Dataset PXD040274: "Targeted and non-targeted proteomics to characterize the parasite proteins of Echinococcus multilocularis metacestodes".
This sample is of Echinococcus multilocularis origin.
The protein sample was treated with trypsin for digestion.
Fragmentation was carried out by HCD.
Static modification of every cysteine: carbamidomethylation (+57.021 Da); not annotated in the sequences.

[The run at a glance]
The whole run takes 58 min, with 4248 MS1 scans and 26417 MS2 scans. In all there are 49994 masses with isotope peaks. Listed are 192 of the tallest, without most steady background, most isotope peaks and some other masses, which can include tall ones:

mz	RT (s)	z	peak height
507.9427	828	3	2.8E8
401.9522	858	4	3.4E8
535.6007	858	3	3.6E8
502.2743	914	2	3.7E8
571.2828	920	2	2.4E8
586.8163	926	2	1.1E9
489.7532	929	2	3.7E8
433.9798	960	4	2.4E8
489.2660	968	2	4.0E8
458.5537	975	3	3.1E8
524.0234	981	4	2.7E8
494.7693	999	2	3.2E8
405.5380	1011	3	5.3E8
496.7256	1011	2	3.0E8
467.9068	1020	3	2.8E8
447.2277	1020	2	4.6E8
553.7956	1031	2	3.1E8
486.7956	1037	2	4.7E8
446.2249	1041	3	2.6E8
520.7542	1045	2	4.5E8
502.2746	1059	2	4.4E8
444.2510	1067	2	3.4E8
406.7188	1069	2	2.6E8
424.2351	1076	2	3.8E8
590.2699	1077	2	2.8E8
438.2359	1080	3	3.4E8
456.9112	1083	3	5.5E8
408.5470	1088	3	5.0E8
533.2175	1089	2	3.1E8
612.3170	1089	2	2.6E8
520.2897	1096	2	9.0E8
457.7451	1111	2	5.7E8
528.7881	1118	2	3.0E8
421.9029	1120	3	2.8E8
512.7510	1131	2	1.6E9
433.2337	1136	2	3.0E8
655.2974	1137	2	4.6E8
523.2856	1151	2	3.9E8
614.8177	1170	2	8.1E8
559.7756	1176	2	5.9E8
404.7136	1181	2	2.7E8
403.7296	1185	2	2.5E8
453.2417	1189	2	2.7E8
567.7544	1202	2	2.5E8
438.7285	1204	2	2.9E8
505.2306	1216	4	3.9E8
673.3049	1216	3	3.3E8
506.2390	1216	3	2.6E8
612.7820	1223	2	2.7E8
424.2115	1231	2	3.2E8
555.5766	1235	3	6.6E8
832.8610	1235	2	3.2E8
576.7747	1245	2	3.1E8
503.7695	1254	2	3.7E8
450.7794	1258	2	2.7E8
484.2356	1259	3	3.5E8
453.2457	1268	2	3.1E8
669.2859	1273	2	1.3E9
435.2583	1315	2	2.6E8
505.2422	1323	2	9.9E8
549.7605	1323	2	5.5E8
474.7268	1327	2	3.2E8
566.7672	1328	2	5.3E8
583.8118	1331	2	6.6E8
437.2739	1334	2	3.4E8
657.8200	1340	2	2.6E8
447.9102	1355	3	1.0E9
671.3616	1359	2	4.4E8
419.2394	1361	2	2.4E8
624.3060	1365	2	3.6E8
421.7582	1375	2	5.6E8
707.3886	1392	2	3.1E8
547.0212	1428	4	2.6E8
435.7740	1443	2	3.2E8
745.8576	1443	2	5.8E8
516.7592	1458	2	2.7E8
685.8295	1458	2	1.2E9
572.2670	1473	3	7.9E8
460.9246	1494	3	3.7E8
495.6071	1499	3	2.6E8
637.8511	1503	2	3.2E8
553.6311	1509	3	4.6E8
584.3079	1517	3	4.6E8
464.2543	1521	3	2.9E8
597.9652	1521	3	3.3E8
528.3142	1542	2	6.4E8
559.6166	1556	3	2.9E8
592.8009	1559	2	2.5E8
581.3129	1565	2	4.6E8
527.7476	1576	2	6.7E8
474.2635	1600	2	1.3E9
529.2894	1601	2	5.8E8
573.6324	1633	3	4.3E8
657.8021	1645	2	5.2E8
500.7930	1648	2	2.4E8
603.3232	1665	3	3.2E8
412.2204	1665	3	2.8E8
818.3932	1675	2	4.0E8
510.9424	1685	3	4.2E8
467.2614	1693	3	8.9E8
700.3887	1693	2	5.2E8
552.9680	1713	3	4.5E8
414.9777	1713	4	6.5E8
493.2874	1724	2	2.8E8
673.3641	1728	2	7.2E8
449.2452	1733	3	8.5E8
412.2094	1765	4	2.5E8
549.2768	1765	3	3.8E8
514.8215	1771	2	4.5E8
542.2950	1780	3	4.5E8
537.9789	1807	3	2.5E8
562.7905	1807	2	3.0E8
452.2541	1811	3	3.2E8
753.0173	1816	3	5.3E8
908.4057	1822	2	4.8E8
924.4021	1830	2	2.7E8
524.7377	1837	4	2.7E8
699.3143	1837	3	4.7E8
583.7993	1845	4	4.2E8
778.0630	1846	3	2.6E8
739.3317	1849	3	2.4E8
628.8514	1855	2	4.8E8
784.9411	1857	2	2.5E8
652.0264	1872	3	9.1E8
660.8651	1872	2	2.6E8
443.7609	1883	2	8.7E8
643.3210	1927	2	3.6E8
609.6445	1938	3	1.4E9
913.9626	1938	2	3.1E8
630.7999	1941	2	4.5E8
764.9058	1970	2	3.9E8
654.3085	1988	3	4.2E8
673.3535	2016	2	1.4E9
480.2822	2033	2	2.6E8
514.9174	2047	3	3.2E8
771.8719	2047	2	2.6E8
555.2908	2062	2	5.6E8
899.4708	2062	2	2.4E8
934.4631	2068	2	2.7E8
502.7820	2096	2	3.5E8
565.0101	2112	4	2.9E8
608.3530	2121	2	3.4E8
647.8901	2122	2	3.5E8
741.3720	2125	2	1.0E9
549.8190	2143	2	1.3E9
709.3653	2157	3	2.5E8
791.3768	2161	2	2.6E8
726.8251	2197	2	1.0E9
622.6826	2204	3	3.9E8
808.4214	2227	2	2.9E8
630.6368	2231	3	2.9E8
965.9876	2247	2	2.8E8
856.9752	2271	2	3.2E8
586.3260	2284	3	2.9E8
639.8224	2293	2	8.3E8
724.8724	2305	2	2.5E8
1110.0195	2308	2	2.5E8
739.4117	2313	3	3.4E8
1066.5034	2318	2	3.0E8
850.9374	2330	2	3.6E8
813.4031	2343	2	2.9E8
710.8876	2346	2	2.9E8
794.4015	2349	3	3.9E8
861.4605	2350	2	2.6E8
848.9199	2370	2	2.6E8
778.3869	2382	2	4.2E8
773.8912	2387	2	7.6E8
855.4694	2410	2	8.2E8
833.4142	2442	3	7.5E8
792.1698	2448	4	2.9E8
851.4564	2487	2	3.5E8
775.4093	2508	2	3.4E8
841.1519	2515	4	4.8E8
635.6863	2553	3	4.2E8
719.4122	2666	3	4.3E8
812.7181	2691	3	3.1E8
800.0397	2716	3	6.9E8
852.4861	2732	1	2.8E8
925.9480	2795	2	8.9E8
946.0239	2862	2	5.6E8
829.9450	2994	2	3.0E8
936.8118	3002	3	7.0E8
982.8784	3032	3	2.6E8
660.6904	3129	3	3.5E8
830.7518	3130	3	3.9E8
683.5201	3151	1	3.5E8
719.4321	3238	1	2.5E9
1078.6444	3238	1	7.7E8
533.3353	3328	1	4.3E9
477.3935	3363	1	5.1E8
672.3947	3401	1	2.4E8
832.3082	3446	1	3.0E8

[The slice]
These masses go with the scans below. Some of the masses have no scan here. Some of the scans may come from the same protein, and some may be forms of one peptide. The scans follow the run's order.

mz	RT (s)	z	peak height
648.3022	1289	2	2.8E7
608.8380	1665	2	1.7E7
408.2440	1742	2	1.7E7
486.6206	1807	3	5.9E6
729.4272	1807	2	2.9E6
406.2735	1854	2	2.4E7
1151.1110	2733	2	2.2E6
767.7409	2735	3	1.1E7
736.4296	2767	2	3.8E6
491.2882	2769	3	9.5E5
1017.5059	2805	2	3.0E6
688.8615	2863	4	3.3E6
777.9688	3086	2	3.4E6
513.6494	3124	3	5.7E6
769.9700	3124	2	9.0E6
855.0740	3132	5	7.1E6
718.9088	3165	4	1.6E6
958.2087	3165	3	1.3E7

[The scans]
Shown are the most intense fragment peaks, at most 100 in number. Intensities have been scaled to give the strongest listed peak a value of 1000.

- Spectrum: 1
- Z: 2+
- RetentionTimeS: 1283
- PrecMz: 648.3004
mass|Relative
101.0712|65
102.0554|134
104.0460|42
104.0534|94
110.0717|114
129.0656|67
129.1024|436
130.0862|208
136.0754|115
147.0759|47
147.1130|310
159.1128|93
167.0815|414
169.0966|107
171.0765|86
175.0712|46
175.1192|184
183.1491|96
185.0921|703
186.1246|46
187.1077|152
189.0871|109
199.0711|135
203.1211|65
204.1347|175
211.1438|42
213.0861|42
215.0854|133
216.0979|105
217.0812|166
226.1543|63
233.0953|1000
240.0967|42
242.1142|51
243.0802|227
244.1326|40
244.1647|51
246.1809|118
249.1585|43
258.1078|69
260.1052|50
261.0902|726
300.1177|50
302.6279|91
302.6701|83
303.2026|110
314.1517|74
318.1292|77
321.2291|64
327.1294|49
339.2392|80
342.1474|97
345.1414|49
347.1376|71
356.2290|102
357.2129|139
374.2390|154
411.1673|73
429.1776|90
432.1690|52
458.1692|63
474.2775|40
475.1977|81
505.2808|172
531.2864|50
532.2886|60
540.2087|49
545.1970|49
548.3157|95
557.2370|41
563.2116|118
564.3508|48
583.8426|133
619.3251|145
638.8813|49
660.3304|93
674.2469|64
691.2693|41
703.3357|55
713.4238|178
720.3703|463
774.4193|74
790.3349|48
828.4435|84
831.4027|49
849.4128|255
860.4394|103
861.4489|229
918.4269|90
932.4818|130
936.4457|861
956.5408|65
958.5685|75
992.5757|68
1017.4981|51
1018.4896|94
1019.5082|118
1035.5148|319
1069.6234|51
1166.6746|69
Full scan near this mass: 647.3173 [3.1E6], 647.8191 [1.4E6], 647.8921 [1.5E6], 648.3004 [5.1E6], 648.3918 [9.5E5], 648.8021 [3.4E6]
Peaks accounted for: 147.1130 y1 +K; 246.1809 y2 +V; 374.2390 y3 +Q; 505.2808 y4 +M; 619.3251 y5 +N; 720.3703 y6 +T; 849.4128 y7 +E; 936.4457 y8 +S; 1035.5148 y9 +V; 261.0902 b2 +EM; 129.1024 y1-H2O; 130.0862 y1-NH3; 356.2290 y3-H2O; 357.2129 y3-NH3; 831.4027 y7-H2O; 918.4269 y8-H2O; 1017.4981 y9-H2O; 1018.4896 y9-NH3; 243.0802 b2-H2O; 342.1474 b3-H2O; 429.1776 b4-H2O; 102.0554 a1; 233.0953 a2; 159.1128 int. VS-CO; 169.0966 int. VS-H2O; 187.1077 int. VS; 189.0871 int. SE-CO; 199.0711 int. SE-H2O; 216.0979 int. TN; 217.0812 int. SE; 260.1052 int. MQ; 300.1177 int. SET-H2O; 318.1292 int. SET; 327.1294 int. ETN-H2O; 345.1414 int. ETN; 347.1376 int. TNM; 432.1690 int. SETN; 475.1977 int. TNMQ; 101.0712 Imm-Q; 104.0534 Imm-M
Peptide: EMVSETNMQVK
Posterior probability: 99%
Source protein: Serine:threonine protein phosphatase 2A 65 kDa (A0A068Y1G7)

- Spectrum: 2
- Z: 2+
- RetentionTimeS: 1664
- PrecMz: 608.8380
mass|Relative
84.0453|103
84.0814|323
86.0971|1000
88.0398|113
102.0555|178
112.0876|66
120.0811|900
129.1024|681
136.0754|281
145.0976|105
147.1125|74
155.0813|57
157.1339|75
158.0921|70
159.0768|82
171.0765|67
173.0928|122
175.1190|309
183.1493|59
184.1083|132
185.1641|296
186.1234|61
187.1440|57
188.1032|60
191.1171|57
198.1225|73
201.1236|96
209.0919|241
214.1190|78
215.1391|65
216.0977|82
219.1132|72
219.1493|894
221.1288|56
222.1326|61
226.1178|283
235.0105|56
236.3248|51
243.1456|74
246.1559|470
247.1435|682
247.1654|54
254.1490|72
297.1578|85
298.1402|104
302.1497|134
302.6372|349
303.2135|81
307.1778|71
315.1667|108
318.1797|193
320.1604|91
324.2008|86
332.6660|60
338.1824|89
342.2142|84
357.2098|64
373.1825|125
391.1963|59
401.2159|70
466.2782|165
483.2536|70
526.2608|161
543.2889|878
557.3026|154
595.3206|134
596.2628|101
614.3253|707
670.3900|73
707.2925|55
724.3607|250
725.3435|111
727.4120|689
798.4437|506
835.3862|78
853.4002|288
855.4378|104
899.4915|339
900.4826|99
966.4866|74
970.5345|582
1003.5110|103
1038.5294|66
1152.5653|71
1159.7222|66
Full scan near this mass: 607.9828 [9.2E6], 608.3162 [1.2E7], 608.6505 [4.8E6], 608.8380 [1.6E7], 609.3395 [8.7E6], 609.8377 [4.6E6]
Peaks accounted for: 175.1190 y1 +R; 246.1559 y2 +A; 543.2889 y5 +PAE; 614.3253 y6 +A; 727.4120 y7 +L; 798.4437 y8 +A; 899.4915 y9 +T; 970.5345 y10 +A; 247.1435 b2 +VF; 318.1797 b3 +A; 158.0921 y1-NH3; 526.2608 y5-NH3; 401.2159 b4-H2O; 219.1493 a2; 145.0976 int. AT-CO; 155.0813 int. AT-H2O; 173.0928 int. AT; 191.1171 int. FA-CO; 219.1132 int. FA; 298.1402 int. PAE; 302.1497 int. FAT-H2O; 320.1604 int. FAT; 391.1963 int. FATA; 84.0453 Imm-E-H2O; 86.0971 Imm-L/I; 102.0555 Imm-E; 112.0876 Imm-R-NH3; 120.0811 Imm-F
Peptide: VFATALAPAEAR
Posterior probability: 99%
Source protein: Serine:threonine protein phosphatase 2A 65 kDa (A0A068Y1G7)
Likely also present: NKVNTLDALEEEYRK, charge 3, m/z 607.98; its peaks: 147.1125 y1; 243.1456 b2; 303.2135 y2; 342.2142 b3; 466.2782 y3; 557.3026 b5; 595.3206 y4; 670.3900 b6; 724.3607 y5; 853.4002 y6; 966.4866 y7

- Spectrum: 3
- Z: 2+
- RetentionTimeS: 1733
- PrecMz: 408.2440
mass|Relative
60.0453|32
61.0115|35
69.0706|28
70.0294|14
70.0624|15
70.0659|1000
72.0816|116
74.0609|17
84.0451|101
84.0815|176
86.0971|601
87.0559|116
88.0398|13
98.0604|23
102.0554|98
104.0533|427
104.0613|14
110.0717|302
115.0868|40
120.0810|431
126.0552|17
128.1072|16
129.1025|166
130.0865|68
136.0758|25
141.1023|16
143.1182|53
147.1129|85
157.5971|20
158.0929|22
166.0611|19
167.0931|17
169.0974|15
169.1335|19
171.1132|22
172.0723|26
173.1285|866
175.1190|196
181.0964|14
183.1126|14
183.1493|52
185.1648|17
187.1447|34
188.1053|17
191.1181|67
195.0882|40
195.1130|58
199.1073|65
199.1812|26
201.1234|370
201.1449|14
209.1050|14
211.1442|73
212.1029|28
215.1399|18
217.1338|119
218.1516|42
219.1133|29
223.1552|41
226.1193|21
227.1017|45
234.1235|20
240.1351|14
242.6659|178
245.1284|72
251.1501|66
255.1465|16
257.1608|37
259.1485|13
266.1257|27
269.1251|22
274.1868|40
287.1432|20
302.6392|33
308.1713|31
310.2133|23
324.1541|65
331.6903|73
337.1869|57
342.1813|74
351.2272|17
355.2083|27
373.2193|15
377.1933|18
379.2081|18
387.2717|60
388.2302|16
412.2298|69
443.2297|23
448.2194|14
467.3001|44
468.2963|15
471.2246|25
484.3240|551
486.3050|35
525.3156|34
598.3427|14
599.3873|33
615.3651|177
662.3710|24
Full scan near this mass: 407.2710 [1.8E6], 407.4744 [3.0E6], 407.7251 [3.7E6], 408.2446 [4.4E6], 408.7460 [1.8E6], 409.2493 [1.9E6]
Peaks accounted for: 175.1190 y1 +R; 274.1868 y2 +V; 387.2717 y3 +L; 484.3240 y4 +P; 242.6659 y4^2+; 615.3651 y5 +M; 201.1234 b2 +SL; 158.0929 y1-NH3; 257.1608 y2-NH3; 467.3001 y4-NH3; 598.3427 y5-NH3; 183.1126 b2-H2O; 60.0453 a1; 173.1285 a2; 183.1493 int. PL-CO; 211.1442 int. PL; 310.2133 int. PLV; 70.0659 Imm-P; 72.0816 Imm-V; 86.0971 Imm-L/I; 104.0533 Imm-M
Peptide: SLMPLVR
Posterior probability: 99%
Source protein: Serine:threonine protein phosphatase 2A 65 kDa (A0A068Y1G7)
Likely also present: FPPEPNGILHIGHAK, charge 4, m/z 407.47; its peaks: 147.1129 y1; 218.1516 y2; 245.1284 b2; 342.1813 b3; 355.2083 y3; 412.2298 y4; 471.2246 b4; 525.3156 y5; 662.3710 y6

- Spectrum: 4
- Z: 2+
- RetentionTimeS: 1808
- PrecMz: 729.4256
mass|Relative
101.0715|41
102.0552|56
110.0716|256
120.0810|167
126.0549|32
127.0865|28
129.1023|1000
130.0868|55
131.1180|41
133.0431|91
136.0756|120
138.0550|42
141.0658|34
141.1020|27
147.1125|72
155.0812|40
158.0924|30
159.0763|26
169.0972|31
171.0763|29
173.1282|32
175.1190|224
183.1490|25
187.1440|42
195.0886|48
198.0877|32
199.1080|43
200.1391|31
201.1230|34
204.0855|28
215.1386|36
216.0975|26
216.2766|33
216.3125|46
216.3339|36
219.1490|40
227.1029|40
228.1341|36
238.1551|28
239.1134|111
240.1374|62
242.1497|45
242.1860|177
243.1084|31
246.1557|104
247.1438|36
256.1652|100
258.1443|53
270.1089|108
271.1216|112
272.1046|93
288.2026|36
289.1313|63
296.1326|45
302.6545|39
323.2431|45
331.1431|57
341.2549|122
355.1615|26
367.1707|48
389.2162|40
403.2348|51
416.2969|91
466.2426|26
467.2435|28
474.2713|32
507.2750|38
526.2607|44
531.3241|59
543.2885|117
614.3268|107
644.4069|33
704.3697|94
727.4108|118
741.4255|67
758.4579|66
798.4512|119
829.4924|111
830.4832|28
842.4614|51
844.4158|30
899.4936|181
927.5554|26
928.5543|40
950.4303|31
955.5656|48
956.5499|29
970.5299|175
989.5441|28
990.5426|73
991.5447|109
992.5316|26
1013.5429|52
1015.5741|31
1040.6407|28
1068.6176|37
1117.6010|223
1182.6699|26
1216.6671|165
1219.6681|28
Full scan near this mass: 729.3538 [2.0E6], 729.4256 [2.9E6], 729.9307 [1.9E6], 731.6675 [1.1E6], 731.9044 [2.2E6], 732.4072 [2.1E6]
Relative to scan 2, the neutral mass is about 241.18 Da heavier. Shared peaks include that scan's y1, y2, y5, y6, y7, y8, y9 and y10.
Peaks accounted for: 175.1190 y1 +R; 246.1557 y2 +A; 543.2885 y5 +PAE; 614.3268 y6 +A; 727.4108 y7 +L; 798.4512 y8 +A; 899.4936 y9 +T; 970.5299 y10 +A; 1117.6010 y11 +F; 1216.6671 y12 +V; 242.1860 b2 +LK; 341.2549 b3 +V; 158.0924 y1-NH3; 526.2607 y5-NH3; 323.2431 b3-H2O; 256.1652 int. ALA; 102.0552 Imm-E; 120.0810 Imm-F
Peptide: LKVFATALAPAEAR
Posterior probability: 99%
Source protein: Serine:threonine protein phosphatase 2A 65 kDa (A0A068Y1G7)
Likely also present: THGAVPATVAIFDR, charge 2, m/z 727.89; its peaks: 239.1134 b2; 296.1326 b3; 367.1707 b4; 466.2426 b5; 989.5441 y9

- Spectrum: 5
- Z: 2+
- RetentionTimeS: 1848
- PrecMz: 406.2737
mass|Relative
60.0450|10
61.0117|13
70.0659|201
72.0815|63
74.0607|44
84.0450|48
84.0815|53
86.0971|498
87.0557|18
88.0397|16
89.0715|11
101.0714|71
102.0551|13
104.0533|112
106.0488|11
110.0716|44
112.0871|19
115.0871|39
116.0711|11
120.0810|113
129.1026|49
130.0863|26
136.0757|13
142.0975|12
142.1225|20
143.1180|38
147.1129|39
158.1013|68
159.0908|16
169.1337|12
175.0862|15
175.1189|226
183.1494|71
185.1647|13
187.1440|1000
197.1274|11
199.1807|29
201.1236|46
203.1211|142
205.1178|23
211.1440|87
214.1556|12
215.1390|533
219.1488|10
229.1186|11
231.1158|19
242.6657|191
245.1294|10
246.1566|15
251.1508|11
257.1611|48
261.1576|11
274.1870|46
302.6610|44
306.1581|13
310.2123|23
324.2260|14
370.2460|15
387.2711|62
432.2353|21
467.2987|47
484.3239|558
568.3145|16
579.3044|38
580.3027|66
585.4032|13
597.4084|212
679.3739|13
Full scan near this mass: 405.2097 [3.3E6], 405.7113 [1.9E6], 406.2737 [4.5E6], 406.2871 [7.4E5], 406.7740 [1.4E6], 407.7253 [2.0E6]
Peaks accounted for: 175.1189 y1 +R; 274.1870 y2 +V; 387.2711 y3 +I; 484.3239 y4 +P; 242.6657 y4^2+; 597.4084 y5 +L; 215.1390 b2 +TL; 257.1611 y2-NH3; 370.2460 y3-NH3; 467.2987 y4-NH3; 197.1274 b2-H2O; 310.2123 b3-H2O; 74.0607 a1; 187.1440 a2; 183.1494 int. LP-CO; 211.1440 int. LP; 324.2260 int. LLP; 70.0659 Imm-P; 72.0815 Imm-V; 86.0971 Imm-L/I; 112.0871 Imm-R-NH3
Peptide: TLLPIVR
Posterior probability: 99%
Source protein: Serine:threonine protein phosphatase 2A 65 kDa (A0A068Y1G7)

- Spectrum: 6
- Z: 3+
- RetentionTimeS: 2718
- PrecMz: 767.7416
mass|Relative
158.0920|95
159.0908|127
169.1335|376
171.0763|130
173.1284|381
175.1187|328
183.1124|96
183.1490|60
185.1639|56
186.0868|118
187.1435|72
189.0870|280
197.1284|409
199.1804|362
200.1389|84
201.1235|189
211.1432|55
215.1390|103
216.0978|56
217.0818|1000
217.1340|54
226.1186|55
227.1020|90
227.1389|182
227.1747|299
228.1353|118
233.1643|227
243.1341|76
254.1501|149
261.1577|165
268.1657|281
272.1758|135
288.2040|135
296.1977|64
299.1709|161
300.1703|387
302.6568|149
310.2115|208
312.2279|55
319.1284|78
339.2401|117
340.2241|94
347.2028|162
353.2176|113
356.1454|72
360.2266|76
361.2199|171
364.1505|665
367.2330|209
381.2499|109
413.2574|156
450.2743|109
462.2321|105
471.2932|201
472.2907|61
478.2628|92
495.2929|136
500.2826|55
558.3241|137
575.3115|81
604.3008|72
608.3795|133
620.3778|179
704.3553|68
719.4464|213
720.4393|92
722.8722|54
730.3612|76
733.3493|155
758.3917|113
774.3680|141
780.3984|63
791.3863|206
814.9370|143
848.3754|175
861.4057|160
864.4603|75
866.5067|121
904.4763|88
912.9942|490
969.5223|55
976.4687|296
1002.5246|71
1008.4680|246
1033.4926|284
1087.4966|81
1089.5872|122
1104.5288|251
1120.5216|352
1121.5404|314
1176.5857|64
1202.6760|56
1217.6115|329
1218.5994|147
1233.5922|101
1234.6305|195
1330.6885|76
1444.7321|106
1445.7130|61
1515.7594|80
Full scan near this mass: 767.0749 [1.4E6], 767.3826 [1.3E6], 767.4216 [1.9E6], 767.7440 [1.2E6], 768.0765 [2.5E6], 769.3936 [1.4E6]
Peaks accounted for: 175.1187 y1 +R; 361.2199 y3 +SV; 604.3008 y5 +QD; 302.6568 y5^2+; 733.3493 y6 +E; 848.3754 y7 +D; 976.4687 y8 +K; 1104.5288 y9 +Q; 1217.6115 y10 +I; 1330.6885 y11 +I; 1444.7321 y12 +N; 722.8722 y12^2+; 1515.7594 y13 +A; 758.3917 y13^2+; 814.9370 y14^2+ +L; 864.4603 y15^2+ +V; 912.9942 y16^2+ +P; 217.0818 b2 +SE; 364.1505 b3 +F; 158.0920 y1-NH3; 1087.4966 y9-NH3; 904.4763 b16-H2O^2+; 189.0870 a2; 299.1709 int. LAN; 310.2115 int. LPV; 381.2499 int. PVLA; 495.2929 int. PVLAN; 608.3795 int. PVLANI
Peptide: SEFLPVLANIIQKDEQDSVR
Posterior probability: 99%
Source protein: Serine:threonine protein phosphatase 2A 65 kDa (A0A068Y1G7)

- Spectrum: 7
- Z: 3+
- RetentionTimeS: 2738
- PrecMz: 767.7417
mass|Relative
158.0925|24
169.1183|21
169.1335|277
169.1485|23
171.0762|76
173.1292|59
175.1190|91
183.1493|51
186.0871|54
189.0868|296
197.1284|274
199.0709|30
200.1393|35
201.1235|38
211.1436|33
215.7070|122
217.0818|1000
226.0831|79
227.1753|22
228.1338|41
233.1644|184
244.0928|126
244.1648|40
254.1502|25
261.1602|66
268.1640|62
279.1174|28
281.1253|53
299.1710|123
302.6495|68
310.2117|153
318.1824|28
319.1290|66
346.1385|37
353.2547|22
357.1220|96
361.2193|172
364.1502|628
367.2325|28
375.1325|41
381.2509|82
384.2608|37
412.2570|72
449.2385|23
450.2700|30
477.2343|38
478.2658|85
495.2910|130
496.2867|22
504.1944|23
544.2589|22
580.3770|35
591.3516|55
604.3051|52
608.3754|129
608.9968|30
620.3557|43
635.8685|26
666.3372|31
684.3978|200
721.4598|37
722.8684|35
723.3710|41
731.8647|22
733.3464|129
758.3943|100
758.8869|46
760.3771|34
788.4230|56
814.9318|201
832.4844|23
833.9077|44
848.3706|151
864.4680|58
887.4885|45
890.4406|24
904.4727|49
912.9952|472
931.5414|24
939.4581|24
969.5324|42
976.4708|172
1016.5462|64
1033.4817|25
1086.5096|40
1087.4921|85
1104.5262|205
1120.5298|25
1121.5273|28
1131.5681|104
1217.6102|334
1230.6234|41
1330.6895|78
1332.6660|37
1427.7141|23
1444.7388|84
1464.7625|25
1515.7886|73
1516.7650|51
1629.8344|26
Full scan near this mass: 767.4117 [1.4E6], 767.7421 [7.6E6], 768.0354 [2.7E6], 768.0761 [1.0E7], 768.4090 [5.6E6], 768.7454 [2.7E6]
The same precursor as scan 6 and at about the same time. The peaks in common include scan 6's y11, y12, y12^2+, y13, y13^2+, y14^2+, y15^2+ and y16^2+.
Peaks accounted for: 175.1190 y1 +R; 361.2193 y3 +SV; 604.3051 y5 +QD; 733.3464 y6 +E; 848.3706 y7 +D; 976.4708 y8 +K; 1104.5262 y9 +Q; 1217.6102 y10 +I; 1330.6895 y11 +I; 1444.7388 y12 +N; 722.8684 y12^2+; 1515.7886 y13 +A; 758.3943 y13^2+; 814.9318 y14^2+ +L; 864.4680 y15^2+ +V; 912.9952 y16^2+ +P; 969.5324 y17^2+ +L; 217.0818 b2 +SE; 364.1502 b3 +F; 477.2343 b4 +L; 158.0925 y1-NH3; 1086.5096 y9-H2O; 1087.4921 y9-NH3; 544.2589 y9-NH3^2+; 1427.7141 y12-NH3; 199.0709 b2-H2O; 346.1385 b3-H2O; 189.0868 a2; 449.2385 a4; 169.1335 int. PV-CO; 183.1493 int. LP-CO; 186.0871 int. AN; 197.1284 int. PV; 200.1393 int. NI-CO; 211.1436 int. LP; 227.1753 int. II; 228.1338 int. NI; 233.1644 int. FL-CO; 244.0928 int. QD; 261.1602 int. FL; 299.1710 int. LAN; 310.2117 int. LPV; 381.2509 int. PVLA; 412.2570 int. LANI; 495.2910 int. PVLAN; 608.3754 int. PVLANI; 723.3710 y12^2+ M+1
Peptide: SEFLPVLANIIQKDEQDSVR
Posterior probability: 99%
Source protein: Serine:threonine protein phosphatase 2A 65 kDa (A0A068Y1G7)

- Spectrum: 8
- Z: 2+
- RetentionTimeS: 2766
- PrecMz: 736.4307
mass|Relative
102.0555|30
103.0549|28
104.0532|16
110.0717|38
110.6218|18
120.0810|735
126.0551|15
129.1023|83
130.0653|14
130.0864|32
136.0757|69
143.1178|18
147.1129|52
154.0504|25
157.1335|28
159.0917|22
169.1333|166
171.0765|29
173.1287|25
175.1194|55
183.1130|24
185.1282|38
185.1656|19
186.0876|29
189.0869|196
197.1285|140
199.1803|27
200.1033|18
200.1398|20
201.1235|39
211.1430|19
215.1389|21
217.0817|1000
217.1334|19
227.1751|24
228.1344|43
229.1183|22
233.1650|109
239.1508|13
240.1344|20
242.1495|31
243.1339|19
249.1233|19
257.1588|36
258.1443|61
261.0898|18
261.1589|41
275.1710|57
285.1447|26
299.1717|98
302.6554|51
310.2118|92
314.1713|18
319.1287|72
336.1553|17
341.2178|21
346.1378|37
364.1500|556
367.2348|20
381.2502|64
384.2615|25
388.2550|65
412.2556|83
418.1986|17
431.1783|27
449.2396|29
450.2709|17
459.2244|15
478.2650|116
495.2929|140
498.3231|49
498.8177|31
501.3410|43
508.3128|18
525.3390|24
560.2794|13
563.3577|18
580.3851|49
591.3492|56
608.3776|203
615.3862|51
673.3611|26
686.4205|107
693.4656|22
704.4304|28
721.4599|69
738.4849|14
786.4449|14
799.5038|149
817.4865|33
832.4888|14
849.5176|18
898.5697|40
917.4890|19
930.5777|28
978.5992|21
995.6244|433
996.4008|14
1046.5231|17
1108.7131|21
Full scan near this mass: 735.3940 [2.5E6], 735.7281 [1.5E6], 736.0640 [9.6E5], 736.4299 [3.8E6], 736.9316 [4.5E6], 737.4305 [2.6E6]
Relative to scan 6, this peptide measures about 829.36 Da lighter. Recurring here: that scan's b2 and b3. Moved by the same mass: scan 6's y8 to 147.1129 (y1 here), y9 to 275.1710 (y2 here), y10 to 388.2550 (y3 here), y11 to 501.3410 (y4 here), y12 to 615.3862 (y5 here).
Peaks accounted for: 147.1129 y1 +K; 275.1710 y2 +Q; 388.2550 y3 +I; 501.3410 y4 +I; 615.3862 y5 +N; 686.4205 y6 +A; 799.5038 y7 +L; 898.5697 y8 +V; 995.6244 y9 +P; 498.3231 y9^2+; 1108.7131 y10 +L; 217.0817 b2 +SE; 364.1500 b3 +F; 673.3611 b6 +LPV; 786.4449 b7 +L; 129.1023 y1-H2O; 130.0864 y1-NH3; 257.1588 y2-H2O; 258.1443 y2-NH3; 978.5992 y9-NH3; 346.1378 b3-H2O; 459.2244 b4-H2O; 189.0869 a2; 336.1553 a3; 157.1335 int. LA-CO; 169.1333 int. PV-CO; 185.1282 int. LA; 186.0876 int. AN; 197.1285 int. PV; 199.1803 int. II-CO; 200.1398 int. NI-CO; 211.1430 int. LP; 227.1751 int. II; 228.1344 int. NI; 233.1650 int. FL-CO; 242.1495 int. IQ; 261.1589 int. FL; 299.1717 int. LAN; 310.2118 int. LPV; 341.2178 int. NII; 381.2502 int. PVLA; 412.2556 int. LANI; 495.2929 int. PVLAN; 608.3776 int. PVLANI; 102.0555 Imm-E; 120.0810 Imm-F
Peptide: SEFLPVLANIIQK
Posterior probability: 99%
Source protein: Serine:threonine protein phosphatase 2A 65 kDa (A0A068Y1G7)

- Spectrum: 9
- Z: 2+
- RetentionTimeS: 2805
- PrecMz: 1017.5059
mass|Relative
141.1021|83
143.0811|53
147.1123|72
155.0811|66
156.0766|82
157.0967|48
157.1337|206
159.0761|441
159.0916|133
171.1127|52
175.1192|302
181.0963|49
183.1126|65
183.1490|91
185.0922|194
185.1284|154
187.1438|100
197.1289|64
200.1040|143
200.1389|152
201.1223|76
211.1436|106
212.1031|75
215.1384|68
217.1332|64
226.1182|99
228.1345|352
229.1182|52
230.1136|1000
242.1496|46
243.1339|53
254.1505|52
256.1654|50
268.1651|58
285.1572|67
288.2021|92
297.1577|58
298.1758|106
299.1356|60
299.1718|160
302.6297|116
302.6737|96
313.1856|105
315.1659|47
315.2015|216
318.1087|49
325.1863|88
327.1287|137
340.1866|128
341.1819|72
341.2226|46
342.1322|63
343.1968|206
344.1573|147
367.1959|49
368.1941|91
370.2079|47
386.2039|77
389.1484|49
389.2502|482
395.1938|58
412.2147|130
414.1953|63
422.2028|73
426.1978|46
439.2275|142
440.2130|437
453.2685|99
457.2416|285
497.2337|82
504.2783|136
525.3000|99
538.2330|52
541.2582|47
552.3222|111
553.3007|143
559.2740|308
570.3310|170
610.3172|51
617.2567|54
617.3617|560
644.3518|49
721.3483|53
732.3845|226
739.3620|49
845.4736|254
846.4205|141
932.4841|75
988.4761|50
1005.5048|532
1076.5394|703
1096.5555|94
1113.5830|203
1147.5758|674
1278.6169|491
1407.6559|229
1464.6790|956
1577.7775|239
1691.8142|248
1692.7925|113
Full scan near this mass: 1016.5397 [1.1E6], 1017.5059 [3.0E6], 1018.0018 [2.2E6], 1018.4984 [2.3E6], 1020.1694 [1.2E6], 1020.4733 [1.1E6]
Peaks accounted for: 175.1192 y1 +R; 288.2021 y2 +L; 389.2502 y3 +T; 504.2783 y4 +D; 617.3617 y5 +L; 732.3845 y6 +D; 845.4736 y7 +L; 1005.5048 y8 +C; 1076.5394 y9 +A; 1147.5758 y10 +A; 1278.6169 y11 +M; 1407.6559 y12 +E; 1464.6790 y13 +G; 1577.7775 y14 +L; 1691.8142 y15 +N; 159.0761 b2 +SA; 230.1136 b3 +A; 343.1968 b4 +I; 457.2416 b5 +N; 570.3310 b6 +L; 988.4761 y8-NH3; 212.1031 b3-H2O; 325.1863 b4-H2O; 439.2275 b5-H2O; 440.2130 b5-NH3; 553.3007 b6-NH3; 610.3172 b7-NH3; 739.3620 b8-NH3; 315.2015 a4; 143.0811 int. AA; 157.1337 int. AI-CO; 171.1127 int. LG; 185.1284 int. AI; 187.1438 int. TL-CO; 197.1289 int. TL-H2O; 200.1389 int. IN-CO; 201.1223 int. LD-CO; 215.1384 int. TL; 228.1345 int. IN; 229.1182 int. LD; 256.1654 int. AAI; 285.1572 int. NLG; 299.1718 int. AIN; 370.2079 int. AAIN; 389.1484 int. CLD; 414.1953 int. NLGE
Peptide: SAAINLGEMAACLDLDTLR
Posterior probability: 99%
Source protein: Serine:threonine protein phosphatase 2A 65 kDa (A0A068Y1G7)

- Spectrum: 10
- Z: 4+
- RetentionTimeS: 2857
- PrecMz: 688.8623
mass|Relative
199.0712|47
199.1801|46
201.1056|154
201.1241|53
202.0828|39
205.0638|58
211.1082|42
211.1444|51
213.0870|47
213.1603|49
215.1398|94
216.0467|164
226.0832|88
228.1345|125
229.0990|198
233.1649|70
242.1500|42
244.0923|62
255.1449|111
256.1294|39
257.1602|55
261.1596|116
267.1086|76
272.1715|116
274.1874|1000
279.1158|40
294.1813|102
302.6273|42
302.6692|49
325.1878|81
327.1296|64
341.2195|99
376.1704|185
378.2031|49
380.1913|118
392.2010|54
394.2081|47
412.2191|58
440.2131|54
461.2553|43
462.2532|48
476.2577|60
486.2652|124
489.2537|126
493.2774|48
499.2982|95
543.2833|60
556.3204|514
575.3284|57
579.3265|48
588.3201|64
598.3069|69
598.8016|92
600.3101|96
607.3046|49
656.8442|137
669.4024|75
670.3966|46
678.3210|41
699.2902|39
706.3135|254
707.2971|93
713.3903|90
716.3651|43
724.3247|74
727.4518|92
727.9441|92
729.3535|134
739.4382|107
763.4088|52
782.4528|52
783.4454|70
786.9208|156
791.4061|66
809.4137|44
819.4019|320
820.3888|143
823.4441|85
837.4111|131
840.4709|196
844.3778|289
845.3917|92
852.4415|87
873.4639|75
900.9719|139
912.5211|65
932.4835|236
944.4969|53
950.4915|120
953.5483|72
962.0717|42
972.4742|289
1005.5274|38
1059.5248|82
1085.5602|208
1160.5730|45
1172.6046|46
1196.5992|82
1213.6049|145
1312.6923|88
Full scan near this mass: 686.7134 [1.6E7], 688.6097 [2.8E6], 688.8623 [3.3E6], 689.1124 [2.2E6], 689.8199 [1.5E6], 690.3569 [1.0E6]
Peaks accounted for: 274.1874 y2 +VR; 486.2652 y4 +PD; 600.3101 y5 +N; 729.3535 y6 +E; 844.3778 y7 +D; 972.4742 y8 +K; 1085.5602 y9 +L; 543.2833 y9^2+; 1213.6049 y10 +Q; 607.3046 y10^2+; 1312.6923 y11 +V; 656.8442 y11^2+; 713.3903 y12^2+ +L; 786.9208 y13^2+ +F; 852.4415 y14^2+ +M; 900.9719 y15^2+ +P; 244.0923 b2 +EN; 724.3247 b6; 837.4111 b7 +L; 950.4915 b8 +L; 257.1602 y2-NH3; 1196.5992 y10-NH3; 598.3069 y10-H2O^2+; 598.8016 y10-NH3^2+; 1005.5274 y17-NH3^2+; 226.0832 b2-H2O; 327.1296 b3-H2O; 440.2131 b4-H2O; 706.3135 b6-H2O; 707.2971 b6-NH3; 819.4019 b7-H2O; 820.3888 b7-NH3; 932.4835 b8-H2O; 1160.5730 b10-H2O; 1172.6046 b20-H2O^2+; 809.4137 a7; 201.1056 int. PM-CO; 211.1444 int. LP; 213.0870 int. PD; 213.1603 int. LV; 215.1398 int. TI; 228.1345 int. VQ; 229.0990 int. PM; 233.1649 int. FL-CO; 242.1500 int. QL; 261.1596 int. FL; 267.1086 int. EH; 279.1158 int. MF; 341.2195 int. LVQ; 376.1704 int. PMF; 380.1913 int. IEH; 392.2010 int. MFL; 489.2537 int. LPMF; 493.2774 int. IEHL; 588.3201 int. PMFLV
Peptide: ENTIEHLLPMFLVQLKDENPDVR isolated at M+2
Posterior probability: 99%
Source protein: Serine:threonine protein phosphatase 2A 65 kDa (A0A068Y1G7)

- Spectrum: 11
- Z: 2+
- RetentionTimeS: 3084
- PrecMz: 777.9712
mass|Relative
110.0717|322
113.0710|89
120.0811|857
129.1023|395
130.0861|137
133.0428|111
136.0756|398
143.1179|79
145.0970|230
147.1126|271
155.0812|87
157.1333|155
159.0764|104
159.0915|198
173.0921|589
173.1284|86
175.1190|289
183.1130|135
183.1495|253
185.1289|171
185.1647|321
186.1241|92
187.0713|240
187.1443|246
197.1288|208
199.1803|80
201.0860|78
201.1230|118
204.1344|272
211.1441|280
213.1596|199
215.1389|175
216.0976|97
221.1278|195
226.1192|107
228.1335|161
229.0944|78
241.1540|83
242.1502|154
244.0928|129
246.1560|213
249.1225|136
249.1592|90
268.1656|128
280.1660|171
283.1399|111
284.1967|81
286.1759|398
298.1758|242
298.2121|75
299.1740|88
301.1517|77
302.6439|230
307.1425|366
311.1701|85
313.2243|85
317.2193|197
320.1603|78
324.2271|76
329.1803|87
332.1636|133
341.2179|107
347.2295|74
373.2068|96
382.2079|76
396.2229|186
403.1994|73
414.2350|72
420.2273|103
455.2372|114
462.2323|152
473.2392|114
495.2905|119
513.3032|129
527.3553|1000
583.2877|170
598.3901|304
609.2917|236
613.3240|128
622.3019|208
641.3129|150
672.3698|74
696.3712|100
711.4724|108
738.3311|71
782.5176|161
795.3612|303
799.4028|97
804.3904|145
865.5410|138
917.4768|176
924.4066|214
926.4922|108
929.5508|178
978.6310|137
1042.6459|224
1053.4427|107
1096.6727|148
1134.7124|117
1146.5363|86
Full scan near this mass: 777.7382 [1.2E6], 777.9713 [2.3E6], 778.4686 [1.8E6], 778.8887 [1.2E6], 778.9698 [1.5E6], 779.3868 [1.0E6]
Peaks accounted for: 147.1126 y1 +K; 204.1344 y2 +G; 317.2193 y3 +L; 527.3553 y5 +PL; 598.3901 y6 +A; 711.4724 y7 +L; 782.5176 y8 +A; 929.5508 y9 +M(+15.99); 1042.6459 y10 +I; 173.0921 b2 +TA; 286.1759 b3 +L; 414.2350 b5 +AG; 513.3032 b6 +V; 129.1023 y1-H2O; 130.0861 y1-NH3; 186.1241 y2-H2O; 978.6310 y10-CH4SO; 155.0812 b2-H2O; 268.1656 b3-H2O; 396.2229 b5-H2O; 495.2905 b6-H2O; 145.0970 a2; 228.1335 int. AGV; 242.1502 int. LAG; 284.1967 int. LLG; 324.2271 int. PLL; 332.1636 int. IM(+15.99)A; 341.2179 int. LAGV; 403.1994 int. M(+15.99)ALA
Peptide: TALAGVIM(+15.99)ALAPLLGK
Posterior probability: 99%
Source protein: Serine:threonine protein phosphatase 2A 65 kDa (A0A068Y1G7)

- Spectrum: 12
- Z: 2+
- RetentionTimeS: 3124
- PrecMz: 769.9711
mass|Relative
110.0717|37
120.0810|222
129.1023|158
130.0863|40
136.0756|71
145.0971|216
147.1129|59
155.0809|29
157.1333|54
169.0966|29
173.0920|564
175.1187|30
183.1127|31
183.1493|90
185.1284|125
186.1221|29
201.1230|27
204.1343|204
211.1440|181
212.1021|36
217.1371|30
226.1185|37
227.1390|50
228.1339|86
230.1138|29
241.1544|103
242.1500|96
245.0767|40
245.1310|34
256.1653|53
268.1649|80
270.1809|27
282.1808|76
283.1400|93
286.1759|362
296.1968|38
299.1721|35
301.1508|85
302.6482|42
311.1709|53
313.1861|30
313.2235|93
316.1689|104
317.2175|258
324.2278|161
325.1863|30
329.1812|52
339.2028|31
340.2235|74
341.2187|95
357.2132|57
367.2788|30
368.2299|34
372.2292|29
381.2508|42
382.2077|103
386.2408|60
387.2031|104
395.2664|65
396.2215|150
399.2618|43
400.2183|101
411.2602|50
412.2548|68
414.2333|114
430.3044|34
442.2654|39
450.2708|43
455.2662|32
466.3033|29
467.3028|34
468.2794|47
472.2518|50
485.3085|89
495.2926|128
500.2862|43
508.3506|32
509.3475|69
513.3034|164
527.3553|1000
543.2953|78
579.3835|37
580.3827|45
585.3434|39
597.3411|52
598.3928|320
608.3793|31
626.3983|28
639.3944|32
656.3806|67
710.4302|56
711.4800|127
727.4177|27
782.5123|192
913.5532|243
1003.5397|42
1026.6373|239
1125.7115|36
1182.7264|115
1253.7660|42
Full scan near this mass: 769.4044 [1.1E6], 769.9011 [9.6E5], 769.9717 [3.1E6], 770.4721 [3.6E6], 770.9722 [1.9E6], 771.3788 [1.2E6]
Relative to scan 11, the neutral mass is about 16.00 Da lighter. Recurring here: scan 11's b6, y1, y2, y3, y5, y6, y7 and y8. Moved by the same mass: that scan's y9 to 913.5532, y10 to 1026.6373.
Peaks accounted for: 147.1129 y1 +K; 204.1343 y2 +G; 317.2175 y3 +L; 430.3044 y4 +L; 527.3553 y5 +P; 598.3928 y6 +A; 711.4800 y7 +L; 782.5123 y8 +A; 913.5532 y9 +M; 1026.6373 y10 +I; 1125.7115 y11 +V; 1182.7264 y12 +G; 1253.7660 y13 +A; 173.0920 b2 +TA; 286.1759 b3 +L; 357.2132 b4 +A; 414.2333 b5 +G; 513.3034 b6 +V; 129.1023 y1-H2O; 130.0863 y1-NH3; 186.1221 y2-H2O; 155.0809 b2-H2O; 268.1649 b3-H2O; 339.2028 b4-H2O; 396.2215 b5-H2O; 495.2926 b6-H2O; 608.3793 b7-H2O; 145.0971 a2; 386.2408 a5; 485.3085 a6; 157.1333 int. AL-CO; 169.0966 int. AP; 183.1493 int. PL-CO; 185.1284 int. AL; 211.1440 int. PL; 217.1371 int. IM-CO; 228.1339 int. AGV; 242.1500 int. LAG; 245.1310 int. IM; 256.1653 int. ALA; 270.1809 int. GVI; 282.1808 int. LAP; 313.1861 int. ALAG; 316.1689 int. IMA; 324.2278 int. PLL; 341.2187 int. LAGV; 381.2508 int. PLLG; 387.2031 int. MALA; 395.2664 int. LAPL
Peptide: TALAGVIMALAPLLGK
Posterior probability: 99%
Source protein: Serine:threonine protein phosphatase 2A 65 kDa (A0A068Y1G7)

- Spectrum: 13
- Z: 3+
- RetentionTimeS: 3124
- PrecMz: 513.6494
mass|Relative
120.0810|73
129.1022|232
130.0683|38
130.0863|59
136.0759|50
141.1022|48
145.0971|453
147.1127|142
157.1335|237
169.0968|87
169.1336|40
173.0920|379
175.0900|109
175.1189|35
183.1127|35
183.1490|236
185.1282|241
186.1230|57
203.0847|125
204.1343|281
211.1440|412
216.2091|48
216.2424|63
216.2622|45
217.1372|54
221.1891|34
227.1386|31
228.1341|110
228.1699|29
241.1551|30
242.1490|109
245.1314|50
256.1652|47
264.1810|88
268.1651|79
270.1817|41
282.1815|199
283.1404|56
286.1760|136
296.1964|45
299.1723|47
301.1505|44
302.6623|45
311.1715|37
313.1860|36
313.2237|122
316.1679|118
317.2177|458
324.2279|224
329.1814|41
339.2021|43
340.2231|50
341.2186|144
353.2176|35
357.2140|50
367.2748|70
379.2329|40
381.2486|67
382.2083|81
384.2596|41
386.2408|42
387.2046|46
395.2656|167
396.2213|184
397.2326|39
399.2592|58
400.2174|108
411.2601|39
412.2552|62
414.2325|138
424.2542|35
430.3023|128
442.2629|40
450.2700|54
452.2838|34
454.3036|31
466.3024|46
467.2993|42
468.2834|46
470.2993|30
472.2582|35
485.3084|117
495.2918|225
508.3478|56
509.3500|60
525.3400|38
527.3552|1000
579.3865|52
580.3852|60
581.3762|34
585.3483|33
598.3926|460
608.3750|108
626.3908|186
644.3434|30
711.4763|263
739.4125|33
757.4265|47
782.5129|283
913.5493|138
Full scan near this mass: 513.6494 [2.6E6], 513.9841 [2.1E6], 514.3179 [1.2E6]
Same neutral mass as scan 12, at another charge and at about the same time. Recurring here: that scan's y2, y3, y4, y5, y6, y7, y8 and y9.
Peaks accounted for: 147.1127 y1 +K; 204.1343 y2 +G; 317.2177 y3 +L; 430.3023 y4 +L; 527.3552 y5 +P; 264.1810 y5^2+; 598.3926 y6 +A; 711.4763 y7 +L; 782.5129 y8 +A; 913.5493 y9 +M; 173.0920 b2 +TA; 286.1760 b3 +L; 357.2140 b4 +A; 414.2325 b5 +G; 626.3908 b7 +VI; 757.4265 b8 +M; 129.1022 y1-H2O; 130.0863 y1-NH3; 186.1230 y2-H2O; 268.1651 b3-H2O; 339.2021 b4-H2O; 396.2213 b5-H2O; 495.2918 b6-H2O; 608.3750 b7-H2O; 739.4125 b8-H2O; 145.0971 a2; 386.2408 a5; 141.1022 int. AP-CO; 157.1335 int. AL-CO; 169.0968 int. AP; 175.0900 int. MA-CO; 183.1490 int. PL-CO; 185.1282 int. AL; 203.0847 int. MA; 211.1440 int. PL; 217.1372 int. IM-CO; 228.1341 int. AGV; 242.1490 int. LAG; 245.1314 int. IM; 256.1652 int. ALA; 270.1817 int. GVI; 282.1815 int. LAP; 313.1860 int. ALAG; 316.1679 int. IMA; 324.2279 int. PLL; 341.2186 int. LAGV; 353.2176 int. ALAP; 381.2486 int. PLLG; 387.2046 int. MALA; 395.2656 int. LAPL
Peptide: TALAGVIMALAPLLGK
Posterior probability: 99%
Source protein: Serine:threonine protein phosphatase 2A 65 kDa (A0A068Y1G7)

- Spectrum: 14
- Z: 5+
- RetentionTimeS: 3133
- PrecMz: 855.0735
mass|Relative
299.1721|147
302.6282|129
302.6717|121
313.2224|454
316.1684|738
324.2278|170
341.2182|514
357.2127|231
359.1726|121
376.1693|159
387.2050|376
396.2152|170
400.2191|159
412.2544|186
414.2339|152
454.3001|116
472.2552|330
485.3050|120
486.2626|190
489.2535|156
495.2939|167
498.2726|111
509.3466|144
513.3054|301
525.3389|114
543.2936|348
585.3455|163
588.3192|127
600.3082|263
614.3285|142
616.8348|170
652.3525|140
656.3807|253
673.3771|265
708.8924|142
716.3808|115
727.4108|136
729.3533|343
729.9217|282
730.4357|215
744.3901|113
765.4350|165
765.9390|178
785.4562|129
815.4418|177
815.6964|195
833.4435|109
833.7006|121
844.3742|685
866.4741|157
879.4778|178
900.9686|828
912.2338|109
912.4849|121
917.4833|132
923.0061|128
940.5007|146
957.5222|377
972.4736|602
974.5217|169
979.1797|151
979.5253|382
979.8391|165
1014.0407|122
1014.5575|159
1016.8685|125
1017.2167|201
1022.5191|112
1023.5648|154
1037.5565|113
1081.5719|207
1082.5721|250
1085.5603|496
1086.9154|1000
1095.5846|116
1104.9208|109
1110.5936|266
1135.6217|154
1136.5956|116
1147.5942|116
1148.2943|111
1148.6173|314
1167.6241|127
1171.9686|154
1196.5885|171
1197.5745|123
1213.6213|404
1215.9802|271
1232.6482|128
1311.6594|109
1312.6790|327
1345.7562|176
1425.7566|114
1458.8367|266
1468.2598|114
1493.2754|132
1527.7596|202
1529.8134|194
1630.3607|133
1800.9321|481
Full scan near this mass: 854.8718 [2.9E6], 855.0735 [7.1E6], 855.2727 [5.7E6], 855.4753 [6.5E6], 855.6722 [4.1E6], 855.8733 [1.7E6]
Peaks accounted for: 486.2626 y4; 600.3082 y5 +N; 729.3533 y6 +E; 844.3742 y7 +D; 972.4736 y8 +K; 1085.5603 y9 +L; 543.2936 y9^2+; 1213.6213 y10 +Q; 1312.6790 y11 +V; 1425.7566 y12 +L; 1800.9321 y15 +PMF; 900.9686 y15^2+; 957.5222 y16^2+ +L; 1014.0407 y17^2+ +L; 1082.5721 y18^2+ +H; 917.4833 y23^3+; 1468.2598 y25^2+ +GK; 979.1797 y25^3+; 1016.8685 y26^3+ +L; 1086.9154 y28^3+ +PL; 1110.5936 y29^3+ +A; 1148.2943 y30^3+ +L; 1171.9686 y31^3+ +A; 357.2127 b4; 414.2339 b5 +G; 513.3054 b6 +V; 1196.5885 y10-NH3; 495.2939 b6-H2O; 485.3050 a6; 316.1684 int. IMA; 324.2278 int. PLL; 341.2182 int. LVQ; 376.1693 int. PMF; 387.2050 int. MALA; 454.3001 int. LVQL; 489.2535 int. LPMF; 509.3466 int. PLLGK; 588.3192 int. PMFLV; 716.3808 int. PMFLVQ
Peptide: TALAGVIMALAPLLGKENTIEHLLPMFLVQLKDENPDVR isolated at M+1
Posterior probability: 95%
Also possible: TALAGVIMALAPLLGKEN(+0.98)TIEHLLPMFLVQLKDENPDVR (confidence 5%)
A deamidated peptide is hard to tell from a heavier isotope of the unmodified one.
Source protein: Serine:threonine protein phosphatase 2A 65 kDa (A0A068Y1G7)

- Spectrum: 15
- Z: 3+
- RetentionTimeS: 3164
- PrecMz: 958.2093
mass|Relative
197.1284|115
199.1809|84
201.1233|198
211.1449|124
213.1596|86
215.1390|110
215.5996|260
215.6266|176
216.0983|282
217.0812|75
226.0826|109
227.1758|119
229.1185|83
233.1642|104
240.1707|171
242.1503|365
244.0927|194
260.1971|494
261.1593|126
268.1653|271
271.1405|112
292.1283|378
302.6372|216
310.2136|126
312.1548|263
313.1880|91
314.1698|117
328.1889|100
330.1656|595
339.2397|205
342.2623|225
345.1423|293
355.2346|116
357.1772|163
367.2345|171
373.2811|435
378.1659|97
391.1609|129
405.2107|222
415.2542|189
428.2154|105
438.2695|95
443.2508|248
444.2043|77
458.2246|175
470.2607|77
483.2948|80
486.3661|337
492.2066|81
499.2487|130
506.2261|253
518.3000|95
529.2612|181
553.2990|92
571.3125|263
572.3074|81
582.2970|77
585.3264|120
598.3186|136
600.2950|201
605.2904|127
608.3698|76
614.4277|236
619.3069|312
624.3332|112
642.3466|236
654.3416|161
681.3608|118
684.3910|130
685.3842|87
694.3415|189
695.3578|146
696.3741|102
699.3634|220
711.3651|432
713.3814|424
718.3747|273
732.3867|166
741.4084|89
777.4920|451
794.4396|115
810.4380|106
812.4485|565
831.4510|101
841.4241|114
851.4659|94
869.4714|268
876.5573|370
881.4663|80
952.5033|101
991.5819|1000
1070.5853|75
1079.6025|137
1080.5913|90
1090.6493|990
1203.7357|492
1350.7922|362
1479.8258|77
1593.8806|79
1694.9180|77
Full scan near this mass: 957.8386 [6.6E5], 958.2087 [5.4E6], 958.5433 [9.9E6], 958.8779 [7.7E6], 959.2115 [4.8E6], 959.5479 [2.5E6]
Peaks accounted for: 260.1971 y2 +LK; 373.2811 y3 +L; 486.3661 y4 +I; 614.4277 y5 +Q; 777.4920 y6 +Y; 876.5573 y7 +V; 991.5819 y8 +D; 1090.6493 y9 +V; 1203.7357 y10 +L; 1350.7922 y11 +F; 1479.8258 y12 +E; 1593.8806 y13 +N; 1694.9180 y14 +T; 215.1390 b2 +LT; 330.1656 b3 +D; 443.2508 b4 +L; 571.3125 b5 +Q; 642.3466 b6 +A; 713.3814 b7 +A; 812.4485 b8 +V; 869.4714 b9 +G; 1079.6025 b11 +PI; 197.1284 b2-H2O; 312.1548 b3-H2O; 553.2990 b5-H2O; 624.3332 b6-H2O; 794.4396 b8-H2O; 851.4659 b9-H2O; 415.2542 a4; 685.3842 a7; 199.1809 int. IL-CO; 201.1233 int. VT; 211.1449 int. PI; 213.1596 int. IV; 216.0983 int. TN; 217.0812 int. TD; 226.0826 int. NE-H2O; 227.1758 int. IL; 229.1185 int. DL; 233.1642 int. FL-CO; 242.1503 int. LQ; 244.0927 int. NE; 261.1593 int. FL; 268.1653 int. GPI; 271.1405 int. QAA; 292.1283 int. YQ; 310.2136 int. PIV; 313.1880 int. LQA; 314.1698 int. VDV; 328.1889 int. LVD; 345.1423 int. TNE; 355.2346 int. QIL; 357.1772 int. DLQ; 367.2345 int. VGPI; 378.1659 int. DVY; 391.1609 int. NEF; 405.2107 int. YQI; 428.2154 int. DLQA; 458.2246 int. TDLQ; 492.2066 int. TNEF; 506.2261 int. DVYQ; 518.3000 int. YQIL; 654.3416 int. PIVTNE
Peptide: LTDLQAAVGPIVTNEFLVDVYQILLK
Posterior probability: 99%
Source protein: Serine:threonine protein phosphatase 2A 65 kDa (A0A068Y1G7)

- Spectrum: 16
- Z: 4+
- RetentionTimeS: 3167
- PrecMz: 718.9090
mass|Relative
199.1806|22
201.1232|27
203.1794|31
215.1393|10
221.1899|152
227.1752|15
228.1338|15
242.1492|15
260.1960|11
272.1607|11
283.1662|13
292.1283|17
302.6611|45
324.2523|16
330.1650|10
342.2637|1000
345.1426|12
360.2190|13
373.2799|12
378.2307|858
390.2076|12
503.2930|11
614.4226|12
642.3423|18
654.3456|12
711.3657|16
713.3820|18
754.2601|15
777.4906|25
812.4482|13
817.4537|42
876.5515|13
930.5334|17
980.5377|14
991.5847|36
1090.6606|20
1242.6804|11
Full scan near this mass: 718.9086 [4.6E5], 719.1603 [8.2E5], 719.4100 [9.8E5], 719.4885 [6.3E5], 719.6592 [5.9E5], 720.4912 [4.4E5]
Same neutral mass as scan 15, in a different charge state and at about the same time. Recurring here: that scan's b8, y2, y3, y5, y6, y7, y8 and y9.
Peaks accounted for: 260.1960 y2 +LK; 373.2799 y3 +L; 614.4226 y5 +QI; 777.4906 y6 +Y; 876.5515 y7 +V; 991.5847 y8 +D; 1090.6606 y9 +V; 215.1393 b2 +LT; 330.1650 b3 +D; 642.3423 b6 +LQA; 713.3820 b7 +A; 812.4482 b8 +V
Peptide: LTDLQAAVGPIVTNEFLVDVYQILLK
Posterior probability: 90%
Source protein: Serine:threonine protein phosphatase 2A 65 kDa (A0A068Y1G7)

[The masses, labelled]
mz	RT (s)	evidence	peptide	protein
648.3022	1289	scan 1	EMVSETNMQVK	Serine:threonine protein phosphatase 2A 65 kDa (A0A068Y1G7)
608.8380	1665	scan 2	VFATALAPAEAR	Serine:threonine protein phosphatase 2A 65 kDa (A0A068Y1G7)
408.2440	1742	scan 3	SLMPLVR	Serine:threonine protein phosphatase 2A 65 kDa (A0A068Y1G7)
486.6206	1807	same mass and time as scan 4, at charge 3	LKVFATALAPAEAR	Serine:threonine protein phosphatase 2A 65 kDa (A0A068Y1G7)
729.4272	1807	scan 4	LKVFATALAPAEAR	Serine:threonine protein phosphatase 2A 65 kDa (A0A068Y1G7)
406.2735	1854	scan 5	TLLPIVR	Serine:threonine protein phosphatase 2A 65 kDa (A0A068Y1G7)
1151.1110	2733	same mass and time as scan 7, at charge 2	SEFLPVLANIIQKDEQDSVR	Serine:threonine protein phosphatase 2A 65 kDa (A0A068Y1G7)
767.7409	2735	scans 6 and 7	SEFLPVLANIIQKDEQDSVR	Serine:threonine protein phosphatase 2A 65 kDa (A0A068Y1G7)
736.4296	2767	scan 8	SEFLPVLANIIQK	Serine:threonine protein phosphatase 2A 65 kDa (A0A068Y1G7)
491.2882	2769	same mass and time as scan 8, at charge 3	SEFLPVLANIIQK	Serine:threonine protein phosphatase 2A 65 kDa (A0A068Y1G7)
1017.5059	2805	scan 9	SAAINLGEMAACLDLDTLR	Serine:threonine protein phosphatase 2A 65 kDa (A0A068Y1G7)
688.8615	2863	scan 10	ENTIEHLLPMFLVQLKDENPDVR isolated at M+2	Serine:threonine protein phosphatase 2A 65 kDa (A0A068Y1G7)
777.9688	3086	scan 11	TALAGVIM(+15.99)ALAPLLGK	Serine:threonine protein phosphatase 2A 65 kDa (A0A068Y1G7)
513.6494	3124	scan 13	TALAGVIMALAPLLGK	Serine:threonine protein phosphatase 2A 65 kDa (A0A068Y1G7)
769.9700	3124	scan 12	TALAGVIMALAPLLGK	Serine:threonine protein phosphatase 2A 65 kDa (A0A068Y1G7)
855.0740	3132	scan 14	TALAGVIMALAPLLGKENTIEHLLPMFLVQLKDENPDVR isolated at M+1	Serine:threonine protein phosphatase 2A 65 kDa (A0A068Y1G7)
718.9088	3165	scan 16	LTDLQAAVGPIVTNEFLVDVYQILLK	Serine:threonine protein phosphatase 2A 65 kDa (A0A068Y1G7)
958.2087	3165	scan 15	LTDLQAAVGPIVTNEFLVDVYQILLK	Serine:threonine protein phosphatase 2A 65 kDa (A0A068Y1G7)

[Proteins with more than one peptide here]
- Scans 1, 2, 3, 4, 5, 6, 7, 8, 9, 10, 11, 12, 13, 14, 15 and 16: 12 peptides of Serine:threonine protein phosphatase 2A 65 kDa (A0A068Y1G7). These scans cover residues 185-223, 245-251, 269-294, 308-321 and 328-384 of its 596 residues.